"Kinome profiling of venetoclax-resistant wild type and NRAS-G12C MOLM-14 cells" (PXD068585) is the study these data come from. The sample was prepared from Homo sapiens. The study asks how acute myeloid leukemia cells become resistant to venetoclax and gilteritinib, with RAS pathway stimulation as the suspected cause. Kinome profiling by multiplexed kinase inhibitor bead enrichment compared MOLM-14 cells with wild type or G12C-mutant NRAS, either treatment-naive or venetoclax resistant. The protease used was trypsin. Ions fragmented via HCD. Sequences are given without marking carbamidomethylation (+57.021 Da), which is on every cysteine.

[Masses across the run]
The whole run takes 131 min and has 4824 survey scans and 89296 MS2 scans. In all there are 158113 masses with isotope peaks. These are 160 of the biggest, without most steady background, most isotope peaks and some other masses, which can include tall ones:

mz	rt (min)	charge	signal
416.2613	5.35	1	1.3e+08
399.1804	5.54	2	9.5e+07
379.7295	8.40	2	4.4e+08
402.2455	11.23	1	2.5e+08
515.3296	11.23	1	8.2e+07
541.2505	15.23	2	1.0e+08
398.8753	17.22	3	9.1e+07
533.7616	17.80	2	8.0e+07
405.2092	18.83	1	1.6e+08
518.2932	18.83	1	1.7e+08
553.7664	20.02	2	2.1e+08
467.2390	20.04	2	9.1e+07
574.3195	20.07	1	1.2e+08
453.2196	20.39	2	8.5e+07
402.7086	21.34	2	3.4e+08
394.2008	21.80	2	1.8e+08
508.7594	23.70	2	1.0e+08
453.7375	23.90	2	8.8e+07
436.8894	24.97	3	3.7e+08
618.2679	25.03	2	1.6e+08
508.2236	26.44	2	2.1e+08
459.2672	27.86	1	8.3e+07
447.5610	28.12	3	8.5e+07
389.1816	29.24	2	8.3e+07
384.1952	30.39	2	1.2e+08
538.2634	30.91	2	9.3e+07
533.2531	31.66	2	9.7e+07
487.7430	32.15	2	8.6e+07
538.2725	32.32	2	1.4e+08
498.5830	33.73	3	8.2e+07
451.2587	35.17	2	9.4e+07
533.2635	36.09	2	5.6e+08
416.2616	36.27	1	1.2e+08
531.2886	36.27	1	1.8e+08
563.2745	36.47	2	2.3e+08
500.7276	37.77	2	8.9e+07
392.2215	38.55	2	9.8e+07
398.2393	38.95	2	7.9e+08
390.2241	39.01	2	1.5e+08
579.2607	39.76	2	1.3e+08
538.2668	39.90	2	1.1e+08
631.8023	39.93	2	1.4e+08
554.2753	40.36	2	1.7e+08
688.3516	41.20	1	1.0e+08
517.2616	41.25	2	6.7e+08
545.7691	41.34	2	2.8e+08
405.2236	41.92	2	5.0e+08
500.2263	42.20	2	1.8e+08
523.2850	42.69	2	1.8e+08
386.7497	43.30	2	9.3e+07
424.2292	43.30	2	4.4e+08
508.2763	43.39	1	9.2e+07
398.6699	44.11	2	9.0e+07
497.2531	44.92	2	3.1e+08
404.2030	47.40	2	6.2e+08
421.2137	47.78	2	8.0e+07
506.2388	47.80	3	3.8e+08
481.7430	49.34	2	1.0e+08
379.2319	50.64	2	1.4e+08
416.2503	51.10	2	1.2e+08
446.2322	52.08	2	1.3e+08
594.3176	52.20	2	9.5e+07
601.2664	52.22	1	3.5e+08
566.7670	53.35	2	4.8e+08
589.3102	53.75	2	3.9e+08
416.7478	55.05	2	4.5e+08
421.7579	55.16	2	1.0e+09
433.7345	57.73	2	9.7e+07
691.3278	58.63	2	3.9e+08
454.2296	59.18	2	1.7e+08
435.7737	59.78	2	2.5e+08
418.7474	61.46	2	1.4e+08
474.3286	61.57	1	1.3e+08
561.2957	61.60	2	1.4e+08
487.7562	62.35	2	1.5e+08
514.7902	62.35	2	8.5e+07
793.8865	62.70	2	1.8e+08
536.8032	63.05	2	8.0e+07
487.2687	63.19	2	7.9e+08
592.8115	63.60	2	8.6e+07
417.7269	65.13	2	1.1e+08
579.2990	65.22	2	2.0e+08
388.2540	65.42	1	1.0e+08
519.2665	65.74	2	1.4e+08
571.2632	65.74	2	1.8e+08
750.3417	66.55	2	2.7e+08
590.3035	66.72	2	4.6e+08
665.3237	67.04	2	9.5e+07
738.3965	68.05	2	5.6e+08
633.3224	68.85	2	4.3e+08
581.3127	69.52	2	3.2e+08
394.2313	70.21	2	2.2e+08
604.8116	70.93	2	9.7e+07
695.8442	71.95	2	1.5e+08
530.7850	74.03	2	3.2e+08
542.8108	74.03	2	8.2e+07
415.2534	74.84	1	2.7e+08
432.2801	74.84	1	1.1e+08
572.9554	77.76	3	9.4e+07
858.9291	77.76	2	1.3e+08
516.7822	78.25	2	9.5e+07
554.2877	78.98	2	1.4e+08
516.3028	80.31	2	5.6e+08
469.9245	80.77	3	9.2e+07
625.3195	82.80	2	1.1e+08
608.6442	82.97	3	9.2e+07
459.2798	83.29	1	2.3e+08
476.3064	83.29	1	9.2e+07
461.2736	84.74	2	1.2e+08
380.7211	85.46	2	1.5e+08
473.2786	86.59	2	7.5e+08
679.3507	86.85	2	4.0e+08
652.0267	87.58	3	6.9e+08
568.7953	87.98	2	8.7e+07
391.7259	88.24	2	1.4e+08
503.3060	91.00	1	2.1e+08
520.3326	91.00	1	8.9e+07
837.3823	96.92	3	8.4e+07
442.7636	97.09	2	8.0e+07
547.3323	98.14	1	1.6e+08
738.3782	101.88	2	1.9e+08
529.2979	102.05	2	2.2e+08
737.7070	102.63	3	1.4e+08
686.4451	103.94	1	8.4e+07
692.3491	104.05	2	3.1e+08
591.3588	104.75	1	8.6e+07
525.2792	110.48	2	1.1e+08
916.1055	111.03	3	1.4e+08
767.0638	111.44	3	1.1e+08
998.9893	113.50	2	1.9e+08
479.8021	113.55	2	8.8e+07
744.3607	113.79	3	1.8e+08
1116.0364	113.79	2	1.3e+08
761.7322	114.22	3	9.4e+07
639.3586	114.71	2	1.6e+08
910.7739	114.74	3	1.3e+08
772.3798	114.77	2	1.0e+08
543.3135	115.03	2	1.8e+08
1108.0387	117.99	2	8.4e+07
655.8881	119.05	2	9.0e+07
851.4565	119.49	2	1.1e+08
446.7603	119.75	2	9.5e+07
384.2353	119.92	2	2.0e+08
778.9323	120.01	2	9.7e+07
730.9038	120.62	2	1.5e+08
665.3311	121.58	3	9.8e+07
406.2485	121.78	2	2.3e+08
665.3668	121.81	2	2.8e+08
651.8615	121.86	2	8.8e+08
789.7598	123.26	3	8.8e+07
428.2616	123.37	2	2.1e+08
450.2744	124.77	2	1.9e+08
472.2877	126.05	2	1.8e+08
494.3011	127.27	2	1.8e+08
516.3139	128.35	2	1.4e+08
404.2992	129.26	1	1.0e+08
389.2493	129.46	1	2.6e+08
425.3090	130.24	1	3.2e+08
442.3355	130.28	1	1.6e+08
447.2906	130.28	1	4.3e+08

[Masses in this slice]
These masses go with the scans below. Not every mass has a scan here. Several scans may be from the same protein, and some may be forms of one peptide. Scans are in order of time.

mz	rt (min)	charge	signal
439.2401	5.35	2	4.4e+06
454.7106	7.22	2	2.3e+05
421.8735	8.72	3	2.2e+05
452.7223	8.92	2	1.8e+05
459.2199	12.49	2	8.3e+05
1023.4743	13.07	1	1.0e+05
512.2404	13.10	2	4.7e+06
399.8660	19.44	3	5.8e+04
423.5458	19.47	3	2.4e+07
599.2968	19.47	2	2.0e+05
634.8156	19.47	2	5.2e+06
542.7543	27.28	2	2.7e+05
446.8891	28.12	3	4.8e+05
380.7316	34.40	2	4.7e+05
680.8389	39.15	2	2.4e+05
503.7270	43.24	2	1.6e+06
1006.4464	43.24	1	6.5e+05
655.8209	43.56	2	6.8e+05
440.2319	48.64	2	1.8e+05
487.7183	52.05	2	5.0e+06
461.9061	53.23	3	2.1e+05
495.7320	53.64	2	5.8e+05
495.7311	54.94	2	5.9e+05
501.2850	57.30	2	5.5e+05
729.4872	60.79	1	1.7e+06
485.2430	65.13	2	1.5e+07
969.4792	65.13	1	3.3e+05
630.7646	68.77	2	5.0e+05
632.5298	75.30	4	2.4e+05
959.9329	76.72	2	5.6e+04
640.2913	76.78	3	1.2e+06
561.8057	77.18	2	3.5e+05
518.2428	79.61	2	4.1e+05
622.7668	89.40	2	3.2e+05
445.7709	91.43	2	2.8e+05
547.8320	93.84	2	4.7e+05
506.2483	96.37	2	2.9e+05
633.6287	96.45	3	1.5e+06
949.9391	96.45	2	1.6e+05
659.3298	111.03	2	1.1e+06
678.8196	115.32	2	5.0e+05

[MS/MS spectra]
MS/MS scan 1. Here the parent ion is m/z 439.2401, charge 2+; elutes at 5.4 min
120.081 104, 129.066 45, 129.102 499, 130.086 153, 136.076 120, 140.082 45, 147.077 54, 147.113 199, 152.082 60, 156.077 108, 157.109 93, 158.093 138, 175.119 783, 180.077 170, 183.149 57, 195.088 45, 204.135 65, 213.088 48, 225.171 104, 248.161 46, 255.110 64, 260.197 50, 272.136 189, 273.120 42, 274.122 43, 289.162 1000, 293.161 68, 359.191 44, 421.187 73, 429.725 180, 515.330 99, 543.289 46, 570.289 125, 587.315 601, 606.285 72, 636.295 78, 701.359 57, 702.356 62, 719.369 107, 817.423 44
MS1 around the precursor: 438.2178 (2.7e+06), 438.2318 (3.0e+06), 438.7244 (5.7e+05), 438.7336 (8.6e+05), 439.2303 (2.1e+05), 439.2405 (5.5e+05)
Leading candidate: RLTTDNR via the M+2 peak
Confidence in the match: 95%
Source protein: Serine/threonine-protein kinase 10 (STK10, O94804)
Peaks accounted for: 157.109 = y1-H2O | 158.093 = y1-NH3 | 175.119 = y1 | 272.136 = y2-NH3 | 289.162 = y2 | 429.725 = p-NH3++ | 570.289 = b5-NH3 | 587.315 = b5 | 606.285 = y5 | 701.359 = b6 | 702.356 = b6 M+1 | 719.369 = y6

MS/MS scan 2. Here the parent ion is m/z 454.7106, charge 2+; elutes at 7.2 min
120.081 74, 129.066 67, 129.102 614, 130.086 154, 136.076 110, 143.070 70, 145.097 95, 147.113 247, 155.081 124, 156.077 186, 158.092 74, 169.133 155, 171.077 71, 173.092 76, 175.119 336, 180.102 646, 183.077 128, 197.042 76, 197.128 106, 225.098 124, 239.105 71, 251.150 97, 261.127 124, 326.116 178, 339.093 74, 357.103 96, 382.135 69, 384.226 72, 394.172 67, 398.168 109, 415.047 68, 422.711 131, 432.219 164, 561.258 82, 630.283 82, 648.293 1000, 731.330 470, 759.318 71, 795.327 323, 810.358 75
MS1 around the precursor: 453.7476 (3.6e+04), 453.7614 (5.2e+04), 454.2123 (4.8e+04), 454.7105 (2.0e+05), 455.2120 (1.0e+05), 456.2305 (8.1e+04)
Leading candidate: IM[Oxidation]SEQER
Confidence in the match: 99%
Source protein: CCR4-NOT transcription complex subunit 6-like (CNOT6L, Q96LI5)
Peaks accounted for: 158.092 = y1-NH3 | 175.119 = y1 | 197.128 = b2-CH4SO | 261.127 = b2 | 398.168 = y6++ | 422.711 = p-CH4SO++ | 432.219 = y3 | 561.258 = y4 | 630.283 = y5-H2O | 648.293 = y5 | 731.330 = y6-CH4SO | 795.327 = y6

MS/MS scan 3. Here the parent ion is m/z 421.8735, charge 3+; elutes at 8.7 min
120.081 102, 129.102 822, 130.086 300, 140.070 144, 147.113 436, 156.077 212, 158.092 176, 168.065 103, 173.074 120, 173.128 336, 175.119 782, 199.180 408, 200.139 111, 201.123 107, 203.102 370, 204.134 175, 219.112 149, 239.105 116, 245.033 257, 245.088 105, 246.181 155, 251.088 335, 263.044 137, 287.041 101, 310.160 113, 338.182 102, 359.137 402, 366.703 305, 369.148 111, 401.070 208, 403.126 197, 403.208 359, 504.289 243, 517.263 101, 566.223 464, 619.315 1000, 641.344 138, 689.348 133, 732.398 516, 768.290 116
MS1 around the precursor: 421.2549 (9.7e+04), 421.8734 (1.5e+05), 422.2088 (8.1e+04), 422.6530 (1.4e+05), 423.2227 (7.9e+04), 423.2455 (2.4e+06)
Leading candidate: TETDKENAEVK
Confidence in the match: 90%
Source protein: Kinectin (KTN1, Q86UP2)
Peaks accounted for: 129.102 = y1-H2O | 130.086 = y1-NH3 | 147.113 = y1 | 203.102 = a2 | 246.181 = y2 | 517.263 = y9++ | 689.348 = y6

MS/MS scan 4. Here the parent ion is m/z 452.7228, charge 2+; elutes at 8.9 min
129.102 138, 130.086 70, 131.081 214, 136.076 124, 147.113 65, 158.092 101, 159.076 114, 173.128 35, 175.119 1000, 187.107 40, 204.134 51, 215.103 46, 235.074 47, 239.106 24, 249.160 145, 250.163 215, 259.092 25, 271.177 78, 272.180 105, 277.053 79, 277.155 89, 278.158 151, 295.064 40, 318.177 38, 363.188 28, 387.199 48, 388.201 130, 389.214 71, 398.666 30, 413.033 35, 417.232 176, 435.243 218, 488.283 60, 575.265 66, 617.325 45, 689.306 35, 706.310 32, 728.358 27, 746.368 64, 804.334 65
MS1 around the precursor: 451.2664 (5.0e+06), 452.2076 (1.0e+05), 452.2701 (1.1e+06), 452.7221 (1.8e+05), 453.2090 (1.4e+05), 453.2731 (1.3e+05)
Leading candidate: SAEEVANGK
Confidence in the match: 99%
Source protein: CCR4-NOT transcription complex subunit 6-like (CNOT6L, Q96LI5)
Peaks accounted for: 129.102 = y1-H2O | 130.086 = y1-NH3 | 131.081 = a2 | 147.113 = y1 | 159.076 = b2 | 187.107 = y2-NH3 | 204.134 = y2 | 318.177 = y3 | 389.214 = y4 | 488.283 = y5 | 617.325 = y6 | 728.358 = y7-H2O | 746.368 = y7

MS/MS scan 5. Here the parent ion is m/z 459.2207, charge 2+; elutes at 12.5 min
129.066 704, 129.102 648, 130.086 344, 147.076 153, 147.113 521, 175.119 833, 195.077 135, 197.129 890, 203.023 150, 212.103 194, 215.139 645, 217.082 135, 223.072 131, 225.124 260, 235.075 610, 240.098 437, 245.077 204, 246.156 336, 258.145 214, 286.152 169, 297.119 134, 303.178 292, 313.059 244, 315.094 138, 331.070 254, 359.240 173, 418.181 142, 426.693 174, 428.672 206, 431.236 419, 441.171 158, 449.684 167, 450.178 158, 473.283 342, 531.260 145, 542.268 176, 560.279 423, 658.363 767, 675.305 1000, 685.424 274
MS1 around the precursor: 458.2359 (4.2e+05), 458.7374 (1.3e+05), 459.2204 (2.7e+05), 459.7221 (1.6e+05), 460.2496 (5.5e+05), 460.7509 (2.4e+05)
Leading candidate: LEDQEQR
Confidence in the match: 70%
Not ruled out: ELDGQEAR 10%; other 20%
Different peptides fit this precursor.
Peaks accounted for (top candidate): 175.119 = y1 | 215.139 = a2 | 225.124 = b2-H2O | 286.152 = y2-NH3 | 303.178 = y2 | 542.268 = y4-H2O | 560.279 = y4 | 675.305 = y5

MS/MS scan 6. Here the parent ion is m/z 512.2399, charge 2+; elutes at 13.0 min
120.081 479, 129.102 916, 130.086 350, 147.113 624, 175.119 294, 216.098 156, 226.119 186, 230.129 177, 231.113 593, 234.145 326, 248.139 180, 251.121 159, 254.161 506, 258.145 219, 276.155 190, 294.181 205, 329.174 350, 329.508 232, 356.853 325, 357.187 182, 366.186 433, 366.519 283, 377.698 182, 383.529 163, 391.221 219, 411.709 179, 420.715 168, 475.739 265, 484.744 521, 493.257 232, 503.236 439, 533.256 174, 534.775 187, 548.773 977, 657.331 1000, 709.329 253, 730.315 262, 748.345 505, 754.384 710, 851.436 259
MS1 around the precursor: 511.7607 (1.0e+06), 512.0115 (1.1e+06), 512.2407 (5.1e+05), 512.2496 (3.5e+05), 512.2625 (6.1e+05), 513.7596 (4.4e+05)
Leading candidate: QFSQQEEK
Confidence in the match: 99%
Source protein: Serine/threonine-protein kinase 10 (STK10, O94804)
Peaks accounted for: 120.081 = imm. F | 129.102 = y1-H2O | 130.086 = y1-NH3 | 147.113 = y1 | 248.139 = a2 | 258.145 = y2-H2O | 276.155 = y2 | 503.236 = p-H2O++ | 533.256 = y4 | 730.315 = b6-H2O | 748.345 = y6

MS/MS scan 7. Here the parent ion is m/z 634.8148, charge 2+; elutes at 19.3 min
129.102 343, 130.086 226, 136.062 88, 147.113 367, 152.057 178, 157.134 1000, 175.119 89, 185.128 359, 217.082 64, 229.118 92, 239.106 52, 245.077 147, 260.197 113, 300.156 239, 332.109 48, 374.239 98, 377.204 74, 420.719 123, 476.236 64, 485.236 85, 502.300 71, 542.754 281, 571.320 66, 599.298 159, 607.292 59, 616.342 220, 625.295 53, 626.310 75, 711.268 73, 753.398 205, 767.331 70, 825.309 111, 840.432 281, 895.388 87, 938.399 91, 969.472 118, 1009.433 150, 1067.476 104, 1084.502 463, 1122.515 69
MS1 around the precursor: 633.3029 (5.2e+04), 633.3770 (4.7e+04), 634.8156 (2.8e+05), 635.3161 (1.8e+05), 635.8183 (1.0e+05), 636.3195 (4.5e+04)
Leading candidate: ALDESHNQNLK
Confidence in the match: 99%
Source protein: Serine/threonine-protein kinase 10 (STK10, O94804)
Peaks accounted for: 129.102 = y1-H2O | 130.086 = y1-NH3 | 147.113 = y1 | 157.134 = a2 | 185.128 = b2 | 217.082 = internal ES | 229.118 = internal LD | 245.077 = internal DE | 260.197 = y2 | 300.156 = b3 | 332.109 = internal DES | 374.239 = y3 | 377.204 = y6++ | 420.719 = y7++ | 476.236 = y8-H2O++ | 485.236 = y8++ | 502.300 = y4 | 542.754 = y9++ | 599.298 = y10++ | 616.342 = y5 | 753.398 = y6 | 767.331 = b7 | 840.432 = y7 | 895.388 = b8 | 969.472 = y8 | 1009.433 = b9 | 1067.476 = y9-NH3 | 1084.502 = y9 | 1122.515 = b10

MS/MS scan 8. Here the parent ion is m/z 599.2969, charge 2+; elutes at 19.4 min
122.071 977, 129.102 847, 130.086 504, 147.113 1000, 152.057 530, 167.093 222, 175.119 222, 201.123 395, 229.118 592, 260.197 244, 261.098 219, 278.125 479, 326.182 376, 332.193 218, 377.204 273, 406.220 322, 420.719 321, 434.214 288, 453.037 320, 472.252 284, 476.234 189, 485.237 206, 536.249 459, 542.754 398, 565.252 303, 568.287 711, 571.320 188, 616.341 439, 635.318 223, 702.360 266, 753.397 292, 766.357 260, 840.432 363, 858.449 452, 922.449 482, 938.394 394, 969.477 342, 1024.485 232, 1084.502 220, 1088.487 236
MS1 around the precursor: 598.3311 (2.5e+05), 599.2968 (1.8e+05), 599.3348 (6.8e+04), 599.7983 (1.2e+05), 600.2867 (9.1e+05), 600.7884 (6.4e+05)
Compared with scan 7, this peptide measures about 71.04 Da lighter. The two peak together, so the shorter may have broken off the longer in the ion source. The peaks in common include that scan's y6, y6++, y7, y7++, y8, y8++, y9 and y9++. Moved by the same mass: scan 7's b3 to 229.118 (b2 here), b9 to 938.394 (b8 here).
Leading candidate: LDESHNQNLK
Confidence in the match: 99%
Source protein: Serine/threonine-protein kinase 10 (STK10, O94804)
Peaks accounted for: 129.102 = y1-H2O | 130.086 = y1-NH3 | 147.113 = y1 | 201.123 = a2 | 229.118 = b2 | 260.197 = y2 | 377.204 = y6++ | 420.719 = y7++ | 476.234 = y8-H2O++ | 485.237 = y8++ | 542.754 = y9++ | 616.341 = y5 | 753.397 = y6 | 840.432 = y7 | 938.394 = b8 | 969.477 = y8 | 1084.502 = y9

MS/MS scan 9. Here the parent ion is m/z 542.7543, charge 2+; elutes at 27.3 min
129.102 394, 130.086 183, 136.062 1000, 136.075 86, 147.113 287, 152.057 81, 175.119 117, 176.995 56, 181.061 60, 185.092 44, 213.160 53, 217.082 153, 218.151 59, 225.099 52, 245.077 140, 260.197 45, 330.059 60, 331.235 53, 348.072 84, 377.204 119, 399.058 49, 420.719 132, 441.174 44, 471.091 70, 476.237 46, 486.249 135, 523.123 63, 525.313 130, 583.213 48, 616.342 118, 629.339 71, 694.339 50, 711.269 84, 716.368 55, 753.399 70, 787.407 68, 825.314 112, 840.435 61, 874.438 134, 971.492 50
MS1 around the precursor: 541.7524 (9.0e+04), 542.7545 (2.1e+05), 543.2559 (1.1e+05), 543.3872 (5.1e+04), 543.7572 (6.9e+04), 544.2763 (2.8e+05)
Compared with scan 8, this peptide measures about 113.09 Da lighter. Shared peaks include that scan's y1, y2, y5, y6, y6++, y7 and y7++. Moved by the same mass: that scan's b8 to 825.314 (b7 here).
Leading candidate: DESHNQNLK
Confidence in the match: 99%
Source protein: Serine/threonine-protein kinase 10 (STK10, O94804)
Peaks accounted for: 129.102 = y1-H2O | 130.086 = y1-NH3 | 147.113 = y1 | 217.082 = a2 | 245.077 = b2 | 260.197 = y2 | 377.204 = y6++ | 420.719 = y7++ | 476.237 = y8-H2O++ | 583.213 = b5 | 616.342 = y5 | 711.269 = b6 | 753.399 = y6 | 825.314 = b7 | 840.435 = y7

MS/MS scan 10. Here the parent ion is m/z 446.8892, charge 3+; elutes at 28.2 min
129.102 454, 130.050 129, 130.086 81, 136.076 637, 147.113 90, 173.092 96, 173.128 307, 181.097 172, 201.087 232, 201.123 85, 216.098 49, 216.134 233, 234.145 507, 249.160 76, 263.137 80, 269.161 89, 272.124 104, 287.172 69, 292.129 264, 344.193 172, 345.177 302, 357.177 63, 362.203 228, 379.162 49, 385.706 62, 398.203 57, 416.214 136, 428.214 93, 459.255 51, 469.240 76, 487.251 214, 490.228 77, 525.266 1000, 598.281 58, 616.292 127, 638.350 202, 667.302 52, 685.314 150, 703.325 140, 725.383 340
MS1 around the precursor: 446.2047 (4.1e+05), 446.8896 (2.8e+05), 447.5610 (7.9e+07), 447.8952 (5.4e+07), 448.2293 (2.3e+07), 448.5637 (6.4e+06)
Leading candidate: YVVLCESPQDK via the M+1 peak
Confidence in the match: 85%
Not ruled out: other 15%
Source protein: TBC1 domain family member 15 (TBC1D15, Q8TC07)
Peaks accounted for: 129.102 = y1-H2O | 130.086 = y1-NH3 | 136.076 = imm. Y | 147.113 = y1 | 263.137 = b2 | 344.193 = b3-H2O | 362.203 = b3 | 469.240 = y4-H2O | 487.251 = y4 | 685.314 = y6-H2O | 703.325 = y6

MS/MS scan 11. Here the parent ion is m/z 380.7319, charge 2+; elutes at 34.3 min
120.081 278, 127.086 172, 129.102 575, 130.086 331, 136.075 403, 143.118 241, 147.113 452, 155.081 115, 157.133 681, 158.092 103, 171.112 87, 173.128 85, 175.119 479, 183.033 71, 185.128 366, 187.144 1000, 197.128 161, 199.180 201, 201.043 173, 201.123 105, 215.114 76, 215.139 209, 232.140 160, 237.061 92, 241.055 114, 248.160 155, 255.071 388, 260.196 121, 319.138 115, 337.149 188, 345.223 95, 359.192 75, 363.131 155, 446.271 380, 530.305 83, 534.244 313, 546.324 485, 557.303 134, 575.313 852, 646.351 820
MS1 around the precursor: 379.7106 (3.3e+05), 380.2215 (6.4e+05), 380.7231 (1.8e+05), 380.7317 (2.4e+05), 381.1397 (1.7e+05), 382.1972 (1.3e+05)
Leading candidate: TLGLQTK
Confidence in the match: 80%
Not ruled out: other 20%
Source protein: Nuclear pore complex protein Nup107 (NUP107, P57740), if the peptide is right
Peaks accounted for: 129.102 = y1-H2O | 130.086 = y1-NH3 | 147.113 = y1 | 187.144 = a2 | 197.128 = b2-H2O | 215.139 = b2 | 248.160 = y2 | 359.192 = y3-NH3 | 546.324 = y5

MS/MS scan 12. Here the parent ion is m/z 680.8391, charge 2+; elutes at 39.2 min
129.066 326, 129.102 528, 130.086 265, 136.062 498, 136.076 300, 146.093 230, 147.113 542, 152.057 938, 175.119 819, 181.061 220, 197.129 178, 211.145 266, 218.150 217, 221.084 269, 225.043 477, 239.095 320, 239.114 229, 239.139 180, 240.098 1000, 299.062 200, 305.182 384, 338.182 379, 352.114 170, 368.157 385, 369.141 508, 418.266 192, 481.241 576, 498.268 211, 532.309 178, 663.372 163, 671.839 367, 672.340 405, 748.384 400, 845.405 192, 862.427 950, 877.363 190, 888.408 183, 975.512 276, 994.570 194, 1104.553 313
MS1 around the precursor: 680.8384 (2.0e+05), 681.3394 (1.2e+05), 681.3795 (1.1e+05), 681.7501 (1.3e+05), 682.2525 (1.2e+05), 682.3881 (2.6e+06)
Leading candidate: QQEINSENLSAK
Confidence in the match: 99%
Source protein: N-alpha-acetyltransferase 16, NatA auxiliary subunit (NAA16, Q6N069)
Peaks accounted for: 129.102 = y1-H2O | 130.086 = y1-NH3 | 147.113 = y1 | 218.150 = y2 | 239.114 = b2-H2O | 240.098 = b2-NH3 | 305.182 = y3 | 368.157 = b3-H2O | 369.141 = b3-NH3 | 418.266 = y4 | 481.241 = b4-H2O | 532.309 = y5 | 671.839 = p-H2O++ | 672.340 = p-H2O++ M+1 | 748.384 = y7 | 845.405 = y8-NH3 | 862.427 = y8 | 975.512 = y9 | 1104.553 = y10

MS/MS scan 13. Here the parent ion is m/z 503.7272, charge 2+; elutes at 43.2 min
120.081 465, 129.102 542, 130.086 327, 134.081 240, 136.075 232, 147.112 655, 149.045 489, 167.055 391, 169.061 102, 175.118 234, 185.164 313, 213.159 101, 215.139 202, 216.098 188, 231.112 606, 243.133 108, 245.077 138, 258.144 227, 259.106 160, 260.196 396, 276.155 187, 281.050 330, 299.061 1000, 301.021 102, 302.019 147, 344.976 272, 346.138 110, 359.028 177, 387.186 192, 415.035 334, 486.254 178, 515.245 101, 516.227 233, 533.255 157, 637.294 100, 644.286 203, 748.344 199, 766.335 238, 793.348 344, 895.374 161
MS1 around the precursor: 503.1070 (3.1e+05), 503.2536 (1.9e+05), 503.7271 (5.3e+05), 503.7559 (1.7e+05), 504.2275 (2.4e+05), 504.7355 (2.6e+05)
Compared with scan 6, the neutral mass is about 17.03 Da lighter. Recurring here: that scan's y1, y2, y4 and y6.
Leading candidate: [Gln->pyro-Glu]-QFSQQEEK
Confidence in the match: 99%
Source protein: Serine/threonine-protein kinase 10 (STK10, O94804)
Peaks accounted for: 120.081 = imm. F | 129.102 = y1-H2O | 130.086 = y1-NH3 | 147.112 = y1 | 231.112 = a2 | 258.144 = y2-H2O | 259.106 = b2 | 276.155 = y2 | 346.138 = b3 | 387.186 = y3-H2O | 515.245 = y4-H2O | 516.227 = y4-NH3 | 533.255 = y4 | 644.286 = y5-NH3 | 748.344 = y6

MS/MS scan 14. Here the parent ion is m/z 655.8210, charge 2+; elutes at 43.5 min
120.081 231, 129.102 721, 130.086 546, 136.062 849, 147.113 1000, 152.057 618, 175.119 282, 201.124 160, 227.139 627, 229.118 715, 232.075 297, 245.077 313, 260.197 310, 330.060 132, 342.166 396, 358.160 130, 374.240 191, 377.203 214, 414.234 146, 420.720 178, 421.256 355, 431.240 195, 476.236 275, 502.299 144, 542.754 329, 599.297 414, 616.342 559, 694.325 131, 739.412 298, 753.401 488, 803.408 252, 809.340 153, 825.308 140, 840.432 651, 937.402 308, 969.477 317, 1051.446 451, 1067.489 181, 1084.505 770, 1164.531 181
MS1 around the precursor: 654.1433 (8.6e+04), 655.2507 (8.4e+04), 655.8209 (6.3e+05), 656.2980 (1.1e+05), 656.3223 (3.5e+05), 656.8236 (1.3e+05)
Compared with scan 7, the neutral mass is about 42.01 Da heavier. Recurring here: that scan's y6, y6++, y7, y7++, y8, y9, y9++ and y10++. Moved by the same mass: that scan's b2 to 227.139, b3 to 342.166, b7 to 809.340, b8 to 937.402, b9 to 1051.446.
Leading candidate: [Acetyl]-ALDESHNQNLK
Confidence in the match: 80%
Not ruled out: other 20%
Source protein: Serine/threonine-protein kinase 10 (STK10, O94804), if the peptide is right
Peaks accounted for: 129.102 = y1-H2O | 130.086 = y1-NH3 | 147.113 = y1 | 201.124 = internal LD-CO | 227.139 = b2 | 229.118 = internal LD | 245.077 = internal DE | 260.197 = y2 | 342.166 = b3 | 358.160 = internal LDE | 374.240 = y3 | 377.203 = y6++ | 420.720 = y7++ | 476.236 = y8-H2O++ | 502.299 = y4 | 542.754 = y9++ | 599.297 = y10++ | 616.342 = y5 | 753.401 = y6 | 809.340 = b7 | 840.432 = y7 | 937.402 = b8 | 969.477 = y8 | 1051.446 = b9 | 1084.505 = y9 | 1164.531 = b10

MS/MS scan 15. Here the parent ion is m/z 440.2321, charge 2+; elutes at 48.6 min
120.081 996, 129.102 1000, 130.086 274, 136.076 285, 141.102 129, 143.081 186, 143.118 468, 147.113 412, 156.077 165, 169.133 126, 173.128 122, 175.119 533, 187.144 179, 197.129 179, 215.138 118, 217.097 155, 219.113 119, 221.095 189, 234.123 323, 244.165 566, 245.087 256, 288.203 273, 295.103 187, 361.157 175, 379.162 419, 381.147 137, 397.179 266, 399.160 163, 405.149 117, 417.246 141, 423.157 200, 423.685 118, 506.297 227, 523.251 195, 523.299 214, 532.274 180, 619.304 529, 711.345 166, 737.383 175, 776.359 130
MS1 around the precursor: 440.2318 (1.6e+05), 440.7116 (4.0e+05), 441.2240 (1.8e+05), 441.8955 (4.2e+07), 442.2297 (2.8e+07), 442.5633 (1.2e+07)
Leading candidate: AATLEGW[Trp->Kynurenin]K
Confidence in the match: 40%
Not ruled out: other 60%
Source protein: Nuclear pore complex protein Nup107 (NUP107, P57740), if the peptide is right
Peaks accounted for: 129.102 = y1-H2O | 130.086 = y1-NH3 | 143.081 = b2 | 147.113 = y1 | 523.251 = y4 | 619.304 = y5-NH3 | 737.383 = y6

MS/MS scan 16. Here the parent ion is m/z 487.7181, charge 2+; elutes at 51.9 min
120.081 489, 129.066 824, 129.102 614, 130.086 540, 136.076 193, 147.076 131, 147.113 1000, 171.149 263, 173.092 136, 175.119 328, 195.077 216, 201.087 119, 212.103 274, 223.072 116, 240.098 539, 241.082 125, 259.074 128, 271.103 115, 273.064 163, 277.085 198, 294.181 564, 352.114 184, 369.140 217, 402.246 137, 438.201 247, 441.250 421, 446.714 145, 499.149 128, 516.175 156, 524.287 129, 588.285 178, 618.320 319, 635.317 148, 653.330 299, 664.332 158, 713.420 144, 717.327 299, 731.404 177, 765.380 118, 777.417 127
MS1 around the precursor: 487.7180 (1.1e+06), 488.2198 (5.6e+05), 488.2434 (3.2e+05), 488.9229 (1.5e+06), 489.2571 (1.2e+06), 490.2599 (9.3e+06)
Leading candidate: EQEM[Oxidation]FFK
Confidence in the match: 99%
Source protein: Serine/threonine-protein kinase 10 (STK10, O94804)
Peaks accounted for: 120.081 = imm. F | 129.102 = y1-H2O | 130.086 = y1-NH3 | 147.113 = y1 | 240.098 = b2-H2O | 241.082 = b2-NH3 | 259.074 = internal EM[Oxidation]-H2O | 277.085 = internal EM[Oxidation] | 294.181 = y2 | 369.140 = b3-H2O | 441.250 = y3 | 516.175 = b4-H2O | 524.287 = y4-CH4SO | 588.285 = y4 | 653.330 = y5-CH4SO | 717.327 = y5

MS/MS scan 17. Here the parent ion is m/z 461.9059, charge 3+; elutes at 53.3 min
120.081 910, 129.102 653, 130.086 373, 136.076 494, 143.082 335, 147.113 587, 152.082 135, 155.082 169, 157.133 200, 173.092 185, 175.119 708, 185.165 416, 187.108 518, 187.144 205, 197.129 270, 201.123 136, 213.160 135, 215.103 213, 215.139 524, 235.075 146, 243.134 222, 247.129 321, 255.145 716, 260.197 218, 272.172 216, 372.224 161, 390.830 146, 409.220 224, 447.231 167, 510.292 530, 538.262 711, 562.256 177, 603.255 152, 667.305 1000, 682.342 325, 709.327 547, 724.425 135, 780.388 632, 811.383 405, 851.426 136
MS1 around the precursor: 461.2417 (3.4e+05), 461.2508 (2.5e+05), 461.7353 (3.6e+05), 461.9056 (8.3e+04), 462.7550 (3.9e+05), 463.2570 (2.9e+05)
Leading candidate: unknown
A peptide near this m/z would explain some peaks: AALEEFSR (2+, m/z 461.73): 143.082 = b2 | 175.119 = y1 | 409.220 = y3 | 538.262 = y4 | 667.305 = y5 | 780.388 = y6 | 851.426 = y7

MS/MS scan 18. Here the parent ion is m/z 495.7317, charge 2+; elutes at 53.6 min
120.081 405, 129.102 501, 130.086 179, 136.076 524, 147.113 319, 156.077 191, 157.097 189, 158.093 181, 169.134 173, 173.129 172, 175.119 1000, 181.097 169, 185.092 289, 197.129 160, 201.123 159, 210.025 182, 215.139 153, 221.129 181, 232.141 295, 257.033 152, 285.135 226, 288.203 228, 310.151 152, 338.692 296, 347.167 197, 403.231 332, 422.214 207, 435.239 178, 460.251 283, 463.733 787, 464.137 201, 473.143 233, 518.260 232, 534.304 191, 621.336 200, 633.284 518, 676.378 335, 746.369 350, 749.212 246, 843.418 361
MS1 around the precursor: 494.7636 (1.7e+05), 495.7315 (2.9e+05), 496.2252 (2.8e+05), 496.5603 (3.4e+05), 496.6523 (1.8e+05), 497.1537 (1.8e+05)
Leading candidate: M[Oxidation]PLDDLDR
Confidence in the match: 99%
Source protein: Nuclear pore complex protein Nup107 (NUP107, P57740)
Peaks accounted for: 158.093 = y1-NH3 | 175.119 = y1 | 181.097 = b2-CH4SO | 403.231 = y3 | 422.214 = y7++ | 463.733 = p-CH4SO++ | 518.260 = y4 | 633.284 = y5 | 746.369 = y6 | 843.418 = y7

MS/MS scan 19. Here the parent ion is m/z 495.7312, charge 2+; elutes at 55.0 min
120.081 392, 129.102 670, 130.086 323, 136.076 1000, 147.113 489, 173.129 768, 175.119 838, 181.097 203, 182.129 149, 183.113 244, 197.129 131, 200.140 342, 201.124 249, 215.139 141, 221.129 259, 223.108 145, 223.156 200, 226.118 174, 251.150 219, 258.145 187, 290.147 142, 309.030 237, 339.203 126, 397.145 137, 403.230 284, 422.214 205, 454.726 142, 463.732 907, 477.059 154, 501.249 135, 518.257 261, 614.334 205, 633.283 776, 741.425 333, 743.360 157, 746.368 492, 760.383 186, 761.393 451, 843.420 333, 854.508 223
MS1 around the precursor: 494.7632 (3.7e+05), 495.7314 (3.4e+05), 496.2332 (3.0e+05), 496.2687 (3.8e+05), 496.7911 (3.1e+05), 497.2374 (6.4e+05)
The same precursor as scan 18. The peaks in common include that scan's y1, y3, y4, y5, y6, y7 and y7++.
Leading candidate: M[Oxidation]PLDDLDR
Confidence in the match: 99%
Source protein: Nuclear pore complex protein Nup107 (NUP107, P57740)
Peaks accounted for: 175.119 = y1 | 181.097 = b2-CH4SO | 290.147 = y2 | 403.230 = y3 | 422.214 = y7++ | 463.732 = p-CH4SO++ | 518.257 = y4 | 633.283 = y5 | 746.368 = y6 | 843.420 = y7

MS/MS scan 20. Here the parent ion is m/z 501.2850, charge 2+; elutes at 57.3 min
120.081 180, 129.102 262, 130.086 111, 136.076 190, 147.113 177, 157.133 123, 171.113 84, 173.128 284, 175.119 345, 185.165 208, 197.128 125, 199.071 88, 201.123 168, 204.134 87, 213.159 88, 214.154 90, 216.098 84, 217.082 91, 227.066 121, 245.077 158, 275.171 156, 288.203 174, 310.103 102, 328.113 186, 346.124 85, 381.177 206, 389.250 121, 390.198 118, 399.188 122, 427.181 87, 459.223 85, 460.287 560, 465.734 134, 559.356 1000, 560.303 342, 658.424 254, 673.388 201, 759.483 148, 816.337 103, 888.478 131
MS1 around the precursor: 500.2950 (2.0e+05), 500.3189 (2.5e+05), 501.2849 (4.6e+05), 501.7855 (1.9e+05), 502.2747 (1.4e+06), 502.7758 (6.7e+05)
Leading candidate: LSQLGLDAGK
Confidence in the match: 99%
Source protein: TGF-beta-activated kinase 1 and MAP3K7-binding protein 1 (TAB1, Q15750)
Peaks accounted for: 129.102 = y1-H2O | 130.086 = y1-NH3 | 147.113 = y1 | 173.128 = a2 | 201.123 = b2 | 204.134 = y2 | 275.171 = y3 | 390.198 = y4 | 560.303 = y6 | 673.388 = y7 | 888.478 = y9
Likely also present: EDTVVATLR (2+, m/z 502.27): 175.119 = y1 | 245.077 = b2 | 288.203 = y2 | 346.124 = b3 | 389.250 = y3 | 460.287 = y4 | 559.356 = y5 | 658.424 = y6

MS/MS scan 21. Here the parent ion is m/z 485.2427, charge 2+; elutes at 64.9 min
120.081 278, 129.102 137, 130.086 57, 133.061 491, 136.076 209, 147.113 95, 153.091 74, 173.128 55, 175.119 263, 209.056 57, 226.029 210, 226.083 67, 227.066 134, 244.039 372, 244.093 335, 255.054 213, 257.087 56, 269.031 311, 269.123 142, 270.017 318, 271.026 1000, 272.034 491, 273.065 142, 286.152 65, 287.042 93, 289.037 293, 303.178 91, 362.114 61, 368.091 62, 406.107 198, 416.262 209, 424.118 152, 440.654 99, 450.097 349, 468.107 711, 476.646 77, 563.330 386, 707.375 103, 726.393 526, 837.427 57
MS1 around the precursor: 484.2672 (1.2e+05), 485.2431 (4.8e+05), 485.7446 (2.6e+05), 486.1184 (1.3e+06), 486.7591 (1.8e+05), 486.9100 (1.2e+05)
Leading candidate: DQYFLQR
Confidence in the match: 99%
Source protein: Serine/threonine-protein kinase 10 (STK10, O94804)
Peaks accounted for: 120.081 = imm. F | 136.076 = imm. Y | 175.119 = y1 | 226.083 = b2-H2O | 227.066 = b2-NH3 | 244.093 = b2 | 286.152 = y2-NH3 | 303.178 = y2 | 416.262 = y3 | 563.330 = y4 | 726.393 = y5 | 837.427 = y6-NH3

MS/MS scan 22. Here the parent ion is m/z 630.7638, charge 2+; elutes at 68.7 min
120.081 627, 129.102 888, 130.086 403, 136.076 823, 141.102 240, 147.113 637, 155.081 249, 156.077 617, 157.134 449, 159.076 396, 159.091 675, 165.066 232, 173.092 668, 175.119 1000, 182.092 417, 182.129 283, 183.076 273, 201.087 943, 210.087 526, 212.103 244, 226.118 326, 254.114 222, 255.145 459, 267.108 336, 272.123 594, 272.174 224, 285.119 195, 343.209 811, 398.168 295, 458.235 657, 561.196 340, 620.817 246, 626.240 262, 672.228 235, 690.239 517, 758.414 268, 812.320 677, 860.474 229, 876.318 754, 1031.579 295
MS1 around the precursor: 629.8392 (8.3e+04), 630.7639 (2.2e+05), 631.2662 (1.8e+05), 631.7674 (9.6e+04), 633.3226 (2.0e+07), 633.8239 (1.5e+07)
Leading candidate: EAALWEM[Oxidation]EEH
Confidence in the match: 99%
Source protein: Serine/threonine-protein kinase 10 (STK10, O94804)
Peaks accounted for: 156.077 = y1 | 159.091 = imm. W | 173.092 = a2 | 183.076 = b2-H2O | 201.087 = b2 | 254.114 = b3-H2O | 267.108 = y2-H2O | 272.123 = b3 | 285.119 = y2 | 561.196 = y4 | 626.240 = y5-CH4SO | 672.228 = y5-H2O | 690.239 = y5 | 812.320 = y6-CH4SO | 876.318 = y6

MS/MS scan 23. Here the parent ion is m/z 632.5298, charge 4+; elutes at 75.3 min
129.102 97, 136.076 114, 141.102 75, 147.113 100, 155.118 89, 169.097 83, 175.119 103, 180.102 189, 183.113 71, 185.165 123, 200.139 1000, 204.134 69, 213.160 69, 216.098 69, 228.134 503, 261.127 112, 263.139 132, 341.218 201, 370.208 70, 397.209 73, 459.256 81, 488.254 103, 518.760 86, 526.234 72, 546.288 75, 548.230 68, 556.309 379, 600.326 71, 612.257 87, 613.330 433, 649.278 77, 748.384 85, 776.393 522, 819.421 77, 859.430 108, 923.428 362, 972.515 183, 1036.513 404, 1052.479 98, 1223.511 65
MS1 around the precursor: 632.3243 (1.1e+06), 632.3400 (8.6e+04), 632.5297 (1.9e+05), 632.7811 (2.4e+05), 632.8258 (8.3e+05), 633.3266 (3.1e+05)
Leading candidate: DNGEFSHHDLAPALDTGTTEEDR
Confidence in the match: 60%
Not ruled out: other 40%
Source protein: Nuclear pore complex protein Nup107 (NUP107, P57740), if the peptide is right
Peaks accounted for: 175.119 = y1 | 548.230 = y4 | 612.257 = b11++ | 649.278 = y5 | 1223.511 = b11
Likely also present: NILM[Oxidation]YGPPGTGK (2+, m/z 632.32): 147.113 = y1 | 204.134 = y2 | 228.134 = b2 | 341.218 = b3 | 459.256 = y5 | 488.254 = b4 | 556.309 = y6 | 613.330 = y7 | 776.393 = y8 | 923.428 = y9 | 1036.513 = y10

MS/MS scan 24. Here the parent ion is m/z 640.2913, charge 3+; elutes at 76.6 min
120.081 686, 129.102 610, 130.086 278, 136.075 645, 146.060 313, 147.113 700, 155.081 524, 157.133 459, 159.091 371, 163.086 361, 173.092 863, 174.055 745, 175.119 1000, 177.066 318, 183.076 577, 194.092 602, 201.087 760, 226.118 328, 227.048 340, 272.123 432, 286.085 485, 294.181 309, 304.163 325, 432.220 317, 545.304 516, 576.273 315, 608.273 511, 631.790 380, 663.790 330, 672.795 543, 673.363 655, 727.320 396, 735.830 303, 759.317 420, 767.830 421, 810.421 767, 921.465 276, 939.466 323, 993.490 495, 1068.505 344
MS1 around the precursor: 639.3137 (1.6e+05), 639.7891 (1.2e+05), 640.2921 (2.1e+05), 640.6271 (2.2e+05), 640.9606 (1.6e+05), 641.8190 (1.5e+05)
Leading candidate: EAALW[Trp->Kynurenin]EM[Oxidation]EEHQLQER
Confidence in the match: 90%
Source protein: Serine/threonine-protein kinase 10 (STK10, O94804)
Peaks accounted for: 159.091 = imm. W | 173.092 = a2 | 175.119 = y1 | 183.076 = b2-H2O | 201.087 = b2 | 272.123 = b3 | 304.163 = y2 | 432.220 = y3 | 545.304 = y4 | 576.273 = y9-CH4SO++ | 608.273 = y9++ | 663.790 = y10-H2O++ | 672.795 = y10++ | 673.363 = y5 | 735.830 = y11-CH4SO++ | 759.317 = y11-NH3++ | 767.830 = y11++ | 810.421 = y6 | 939.466 = y7 | 1068.505 = y8

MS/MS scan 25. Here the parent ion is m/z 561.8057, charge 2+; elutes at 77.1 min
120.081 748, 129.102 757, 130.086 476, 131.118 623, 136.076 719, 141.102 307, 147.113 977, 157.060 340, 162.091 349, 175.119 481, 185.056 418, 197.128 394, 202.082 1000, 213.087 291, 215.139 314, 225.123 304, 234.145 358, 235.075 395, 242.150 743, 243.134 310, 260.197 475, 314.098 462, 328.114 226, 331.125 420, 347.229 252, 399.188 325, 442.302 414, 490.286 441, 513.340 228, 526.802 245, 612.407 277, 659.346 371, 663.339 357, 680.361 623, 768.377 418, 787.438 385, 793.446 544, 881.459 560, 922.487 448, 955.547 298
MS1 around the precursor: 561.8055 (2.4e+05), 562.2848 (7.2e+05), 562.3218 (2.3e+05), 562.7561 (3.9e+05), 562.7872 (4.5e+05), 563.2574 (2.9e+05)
Leading candidate: LQIYEEISK
Confidence in the match: 99%
Source protein: N-alpha-acetyltransferase 16, NatA auxiliary subunit (NAA16, Q6N069)
Peaks accounted for: 129.102 = y1-H2O | 130.086 = y1-NH3 | 136.076 = imm. Y | 147.113 = y1 | 225.123 = b2-NH3 | 234.145 = y2 | 242.150 = b2 | 347.229 = y3 | 768.377 = y6 | 881.459 = y7
Likely also present: APDDLVAPVVK (2+, m/z 562.32): 442.302 = y4 | 513.340 = y5 | 612.407 = y6 | 955.547 = y9

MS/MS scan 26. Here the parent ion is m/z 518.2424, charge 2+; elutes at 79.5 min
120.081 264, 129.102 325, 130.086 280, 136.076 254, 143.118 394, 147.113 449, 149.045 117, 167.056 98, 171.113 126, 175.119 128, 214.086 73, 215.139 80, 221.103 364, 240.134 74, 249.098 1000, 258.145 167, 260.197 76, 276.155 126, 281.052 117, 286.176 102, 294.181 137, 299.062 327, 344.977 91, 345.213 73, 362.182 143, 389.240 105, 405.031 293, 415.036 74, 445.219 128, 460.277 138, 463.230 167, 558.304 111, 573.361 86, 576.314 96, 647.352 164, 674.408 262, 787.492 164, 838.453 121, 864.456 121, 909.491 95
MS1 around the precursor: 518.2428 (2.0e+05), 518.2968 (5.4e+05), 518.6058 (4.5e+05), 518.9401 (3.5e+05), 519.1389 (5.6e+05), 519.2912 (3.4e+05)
Leading candidate: TNYTFDFK
Confidence in the match: 40%
Not ruled out: other 60%
Source protein: CCR4-NOT transcription complex subunit 6-like (CNOT6L, Q96LI5) (or a close relative), if the peptide is right
Peaks accounted for: 120.081 = imm. F | 129.102 = y1-H2O | 130.086 = y1-NH3 | 136.076 = imm. Y | 147.113 = y1 | 294.181 = y2

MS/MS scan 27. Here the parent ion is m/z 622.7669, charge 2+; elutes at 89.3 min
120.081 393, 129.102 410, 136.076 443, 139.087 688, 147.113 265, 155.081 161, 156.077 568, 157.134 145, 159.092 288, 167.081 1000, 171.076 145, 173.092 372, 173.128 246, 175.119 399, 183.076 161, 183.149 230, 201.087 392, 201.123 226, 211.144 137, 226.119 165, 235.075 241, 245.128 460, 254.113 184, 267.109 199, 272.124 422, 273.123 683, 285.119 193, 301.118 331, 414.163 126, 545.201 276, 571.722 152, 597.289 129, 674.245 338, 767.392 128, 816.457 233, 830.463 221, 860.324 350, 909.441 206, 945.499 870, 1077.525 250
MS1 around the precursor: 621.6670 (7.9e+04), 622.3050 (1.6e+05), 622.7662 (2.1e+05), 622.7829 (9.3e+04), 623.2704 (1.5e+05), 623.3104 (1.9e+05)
Compared with scan 22, this peptide measures about 15.99 Da lighter. Shared peaks include that scan's b2, b3, y1 and y2. Moved by the same mass: scan 22's y4 to 545.201, y5 to 674.245, y6 to 860.324.
Leading candidate: EAALWEMEEH
Confidence in the match: 99%
Source protein: Serine/threonine-protein kinase 10 (STK10, O94804)
Peaks accounted for: 156.077 = y1 | 159.092 = imm. W | 173.092 = a2 | 183.076 = b2-H2O | 201.087 = b2 | 254.113 = b3-H2O | 267.109 = y2-H2O | 272.124 = b3 | 285.119 = y2 | 414.163 = y3 | 545.201 = y4 | 674.245 = y5 | 860.324 = y6

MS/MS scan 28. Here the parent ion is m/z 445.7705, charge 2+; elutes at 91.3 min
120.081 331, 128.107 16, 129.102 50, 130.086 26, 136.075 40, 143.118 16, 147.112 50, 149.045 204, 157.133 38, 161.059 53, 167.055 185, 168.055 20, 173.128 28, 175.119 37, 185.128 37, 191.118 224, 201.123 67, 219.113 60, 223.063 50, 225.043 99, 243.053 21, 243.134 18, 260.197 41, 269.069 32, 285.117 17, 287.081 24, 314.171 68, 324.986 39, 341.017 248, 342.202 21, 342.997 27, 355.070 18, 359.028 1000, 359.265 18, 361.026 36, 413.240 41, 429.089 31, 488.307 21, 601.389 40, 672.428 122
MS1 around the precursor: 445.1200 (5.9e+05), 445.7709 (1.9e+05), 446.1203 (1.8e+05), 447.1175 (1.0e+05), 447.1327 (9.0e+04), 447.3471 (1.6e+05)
Leading candidate: AFALEVIK
Confidence in the match: 99%
Source protein: Inorganic pyrophosphatase 2, mitochondrial (PPA2, Q9H2U2)
Peaks accounted for: 120.081 = imm. F | 129.102 = y1-H2O | 130.086 = y1-NH3 | 147.112 = y1 | 191.118 = a2 | 219.113 = b2 | 260.197 = y2 | 314.171 = internal ALE | 342.202 = internal LEV | 359.265 = y3 | 413.240 = internal ALEV | 488.307 = y4 | 601.389 = y5 | 672.428 = y6

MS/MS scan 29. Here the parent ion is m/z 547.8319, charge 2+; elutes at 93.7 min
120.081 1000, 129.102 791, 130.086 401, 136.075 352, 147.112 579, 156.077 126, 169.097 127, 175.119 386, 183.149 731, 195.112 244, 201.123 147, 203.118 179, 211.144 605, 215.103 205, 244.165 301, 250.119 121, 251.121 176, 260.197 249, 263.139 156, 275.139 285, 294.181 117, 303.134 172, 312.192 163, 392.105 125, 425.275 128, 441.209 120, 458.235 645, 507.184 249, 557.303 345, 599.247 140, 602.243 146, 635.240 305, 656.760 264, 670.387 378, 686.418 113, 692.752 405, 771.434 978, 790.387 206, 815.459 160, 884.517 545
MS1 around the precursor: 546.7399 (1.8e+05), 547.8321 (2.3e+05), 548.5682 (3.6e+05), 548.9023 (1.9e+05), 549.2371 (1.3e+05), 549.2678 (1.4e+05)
Leading candidate: LPLTLVPGER
Confidence in the match: 99%
Source protein: N-alpha-acetyltransferase 16, NatA auxiliary subunit (NAA16, Q6N069)
Peaks accounted for: 175.119 = y1 | 183.149 = a2 | 211.144 = b2 | 294.181 = internal PLT-H2O | 312.192 = internal PLT | 425.275 = b4 | 441.209 = y4-NH3 | 458.235 = y4 | 557.303 = y5 | 670.387 = y6 | 771.434 = y7 | 884.517 = y8

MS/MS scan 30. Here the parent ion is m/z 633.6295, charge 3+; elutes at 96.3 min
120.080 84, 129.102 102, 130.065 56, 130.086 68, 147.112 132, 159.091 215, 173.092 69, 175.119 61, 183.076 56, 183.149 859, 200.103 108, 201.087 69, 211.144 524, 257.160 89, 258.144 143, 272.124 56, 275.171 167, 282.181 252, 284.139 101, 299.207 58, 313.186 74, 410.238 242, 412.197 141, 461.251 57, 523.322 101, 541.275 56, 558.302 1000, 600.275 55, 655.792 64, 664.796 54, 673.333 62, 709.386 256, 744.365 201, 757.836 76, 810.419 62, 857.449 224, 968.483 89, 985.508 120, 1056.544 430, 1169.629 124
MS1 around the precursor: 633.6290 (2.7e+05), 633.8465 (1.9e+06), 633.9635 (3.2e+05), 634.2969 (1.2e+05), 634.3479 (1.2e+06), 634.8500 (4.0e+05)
Compared with scan 27, the neutral mass is about 654.35 Da heavier. Recurring here: scan 27's b2 and b3. Moved by the same mass: that scan's y1 to 810.419 (y6 here).
Leading candidate: EAALWEMEEHQLQER
Confidence in the match: 90%
Source protein: Serine/threonine-protein kinase 10 (STK10, O94804)
Peaks accounted for: 159.091 = imm. W | 173.092 = a2 | 175.119 = y1 | 183.076 = b2-H2O | 201.087 = b2 | 272.124 = b3 | 600.275 = y9++ | 655.792 = y10-H2O++ | 664.796 = y10++ | 757.836 = y11++ | 810.419 = y6
Likely also present: PLAQLADPWQK (2+, m/z 633.85): 147.112 = y1 | 211.144 = b2 | 275.171 = y2 | 282.181 = b3 | 410.238 = b4 | 461.251 = y3 | 523.322 = b5 | 558.302 = y4 | 673.333 = y5 | 709.386 = b7 | 744.365 = y6 | 857.449 = y7 | 985.508 = y8 | 1056.544 = y9 | 1169.629 = y10

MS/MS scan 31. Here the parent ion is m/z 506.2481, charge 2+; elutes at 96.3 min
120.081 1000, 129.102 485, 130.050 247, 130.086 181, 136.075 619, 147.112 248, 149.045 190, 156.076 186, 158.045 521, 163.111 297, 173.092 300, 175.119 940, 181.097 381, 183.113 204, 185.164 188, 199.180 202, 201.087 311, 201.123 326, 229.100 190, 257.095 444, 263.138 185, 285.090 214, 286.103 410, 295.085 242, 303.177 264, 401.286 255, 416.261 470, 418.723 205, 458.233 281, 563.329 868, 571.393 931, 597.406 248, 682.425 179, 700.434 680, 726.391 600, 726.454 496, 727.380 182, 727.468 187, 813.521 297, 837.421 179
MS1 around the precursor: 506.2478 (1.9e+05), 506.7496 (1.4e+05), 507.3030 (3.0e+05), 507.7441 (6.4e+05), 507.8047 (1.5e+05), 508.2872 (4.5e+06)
Compared with scan 21, the neutral mass is about 42.01 Da heavier. The peaks in common include scan 21's y1, y2, y3, y4 and y5. Shifted by that mass: that scan's b2 to 286.103.
Leading candidate: [Acetyl]-DQYFLQR
Confidence in the match: 90%
Source protein: Serine/threonine-protein kinase 10 (STK10, O94804)
Peaks accounted for: 120.081 = imm. F | 130.050 = a1 | 136.075 = imm. Y | 158.045 = b1 | 175.119 = y1 | 286.103 = b2 | 303.177 = y2 | 416.261 = y3 | 563.329 = y4 | 726.391 = y5 | 837.421 = y6-NH3

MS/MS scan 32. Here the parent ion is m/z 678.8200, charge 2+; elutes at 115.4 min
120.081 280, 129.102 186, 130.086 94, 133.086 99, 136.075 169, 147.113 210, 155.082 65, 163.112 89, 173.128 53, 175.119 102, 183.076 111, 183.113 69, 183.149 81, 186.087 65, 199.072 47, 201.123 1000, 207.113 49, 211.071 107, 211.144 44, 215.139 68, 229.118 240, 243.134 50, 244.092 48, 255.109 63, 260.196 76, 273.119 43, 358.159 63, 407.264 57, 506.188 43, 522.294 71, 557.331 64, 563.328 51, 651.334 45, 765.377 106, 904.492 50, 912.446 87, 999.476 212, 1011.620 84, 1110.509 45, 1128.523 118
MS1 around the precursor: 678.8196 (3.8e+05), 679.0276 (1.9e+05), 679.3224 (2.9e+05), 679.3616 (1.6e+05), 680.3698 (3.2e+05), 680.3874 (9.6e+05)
Leading candidate: DLESFNEDFLK
Confidence in the match: 99%
Source protein: N-alpha-acetyltransferase 16, NatA auxiliary subunit (NAA16, Q6N069)
Peaks accounted for: 120.081 = imm. F | 129.102 = y1-H2O | 130.086 = y1-NH3 | 147.113 = y1 | 201.123 = a2 | 215.139 = internal LE-CO | 229.118 = b2 | 243.134 = internal LE | 244.092 = internal NE | 260.196 = y2 | 358.159 = b3 | 407.264 = y3 | 506.188 = internal FNED | 522.294 = y4 | 651.334 = y5 | 765.377 = y6 | 912.446 = y7 | 999.476 = y8 | 1110.509 = y9-H2O | 1128.523 = y9

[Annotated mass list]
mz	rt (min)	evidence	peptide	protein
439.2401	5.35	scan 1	RLTTDNR via the M+2 peak	STK10
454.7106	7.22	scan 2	IM[Oxidation]SEQER	CNOT6L
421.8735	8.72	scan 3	TETDKENAEVK	KTN1
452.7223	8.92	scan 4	SAEEVANGK	CNOT6L
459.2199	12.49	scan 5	LEDQEQR (uncertain)	-
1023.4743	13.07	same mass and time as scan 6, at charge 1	QFSQQEEK	STK10
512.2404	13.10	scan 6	QFSQQEEK	STK10
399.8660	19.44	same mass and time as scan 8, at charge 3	LDESHNQNLK	STK10
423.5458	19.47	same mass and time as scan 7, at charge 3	ALDESHNQNLK	STK10
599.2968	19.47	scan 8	LDESHNQNLK	STK10
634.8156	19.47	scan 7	ALDESHNQNLK	STK10
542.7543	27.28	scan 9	DESHNQNLK	STK10
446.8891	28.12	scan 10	YVVLCESPQDK via the M+1 peak	TBC1D15
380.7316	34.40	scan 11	TLGLQTK (uncertain)	NUP107, if the peptide is right
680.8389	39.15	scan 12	QQEINSENLSAK	NAA16
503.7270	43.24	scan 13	[Gln->pyro-Glu]-QFSQQEEK	STK10
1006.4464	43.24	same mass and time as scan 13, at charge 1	[Gln->pyro-Glu]-QFSQQEEK	STK10
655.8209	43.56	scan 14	[Acetyl]-ALDESHNQNLK (uncertain)	STK10, if the peptide is right
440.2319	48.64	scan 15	AATLEGW[Trp->Kynurenin]K (only a guess)	NUP107, if the peptide is right
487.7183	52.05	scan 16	EQEM[Oxidation]FFK	STK10
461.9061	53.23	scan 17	not assigned	-
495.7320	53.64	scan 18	M[Oxidation]PLDDLDR	NUP107
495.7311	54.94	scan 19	M[Oxidation]PLDDLDR	NUP107
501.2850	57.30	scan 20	LSQLGLDAGK	TAB1
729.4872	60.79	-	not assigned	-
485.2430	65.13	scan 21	DQYFLQR	STK10
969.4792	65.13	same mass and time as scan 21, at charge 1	DQYFLQR	STK10
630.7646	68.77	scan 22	EAALWEM[Oxidation]EEH	STK10
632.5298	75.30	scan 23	DNGEFSHHDLAPALDTGTTEEDR (uncertain)	NUP107, if the peptide is right
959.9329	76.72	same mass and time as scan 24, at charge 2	EAALW[Trp->Kynurenin]EM[Oxidation]EEHQLQER	STK10
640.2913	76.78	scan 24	EAALW[Trp->Kynurenin]EM[Oxidation]EEHQLQER	STK10
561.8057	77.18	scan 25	LQIYEEISK	NAA16
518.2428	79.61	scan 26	TNYTFDFK (only a guess)	CNOT6L (or a close relative), if the peptide is right
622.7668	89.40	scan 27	EAALWEMEEH	STK10
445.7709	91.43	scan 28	AFALEVIK	PPA2
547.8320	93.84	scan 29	LPLTLVPGER	NAA16
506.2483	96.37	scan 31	[Acetyl]-DQYFLQR	STK10
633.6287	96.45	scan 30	EAALWEMEEHQLQER	STK10
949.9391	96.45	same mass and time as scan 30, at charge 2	EAALWEMEEHQLQER	STK10
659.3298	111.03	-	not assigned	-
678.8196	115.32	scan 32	DLESFNEDFLK	NAA16

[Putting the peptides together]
- Scans 1, 6, 7, 8, 9, 13, 16, 21, 22, 24, 27, 30 and 31: 9 peptides of Serine/threonine-protein kinase 10 (STK10, O94804). These scans cover residues 712-718, 740-754, 764-770, 842-849, 901-911 and 934-940 of its 968 residues. Scan 14 may belong here too.
- Scans 2 and 4: 2 peptides of CCR4-NOT transcription complex subunit 6-like (CNOT6L, Q96LI5). These scans cover residues 24-32 and 271-277 of its 555 residues. Scan 26 may belong here too.
- Scans 12, 25, 29 and 32: 4 peptides of N-alpha-acetyltransferase 16, NatA auxiliary subunit (NAA16, Q6N069). These scans cover residues 277-285, 296-305, 579-590 and 745-755 of its 864 residues.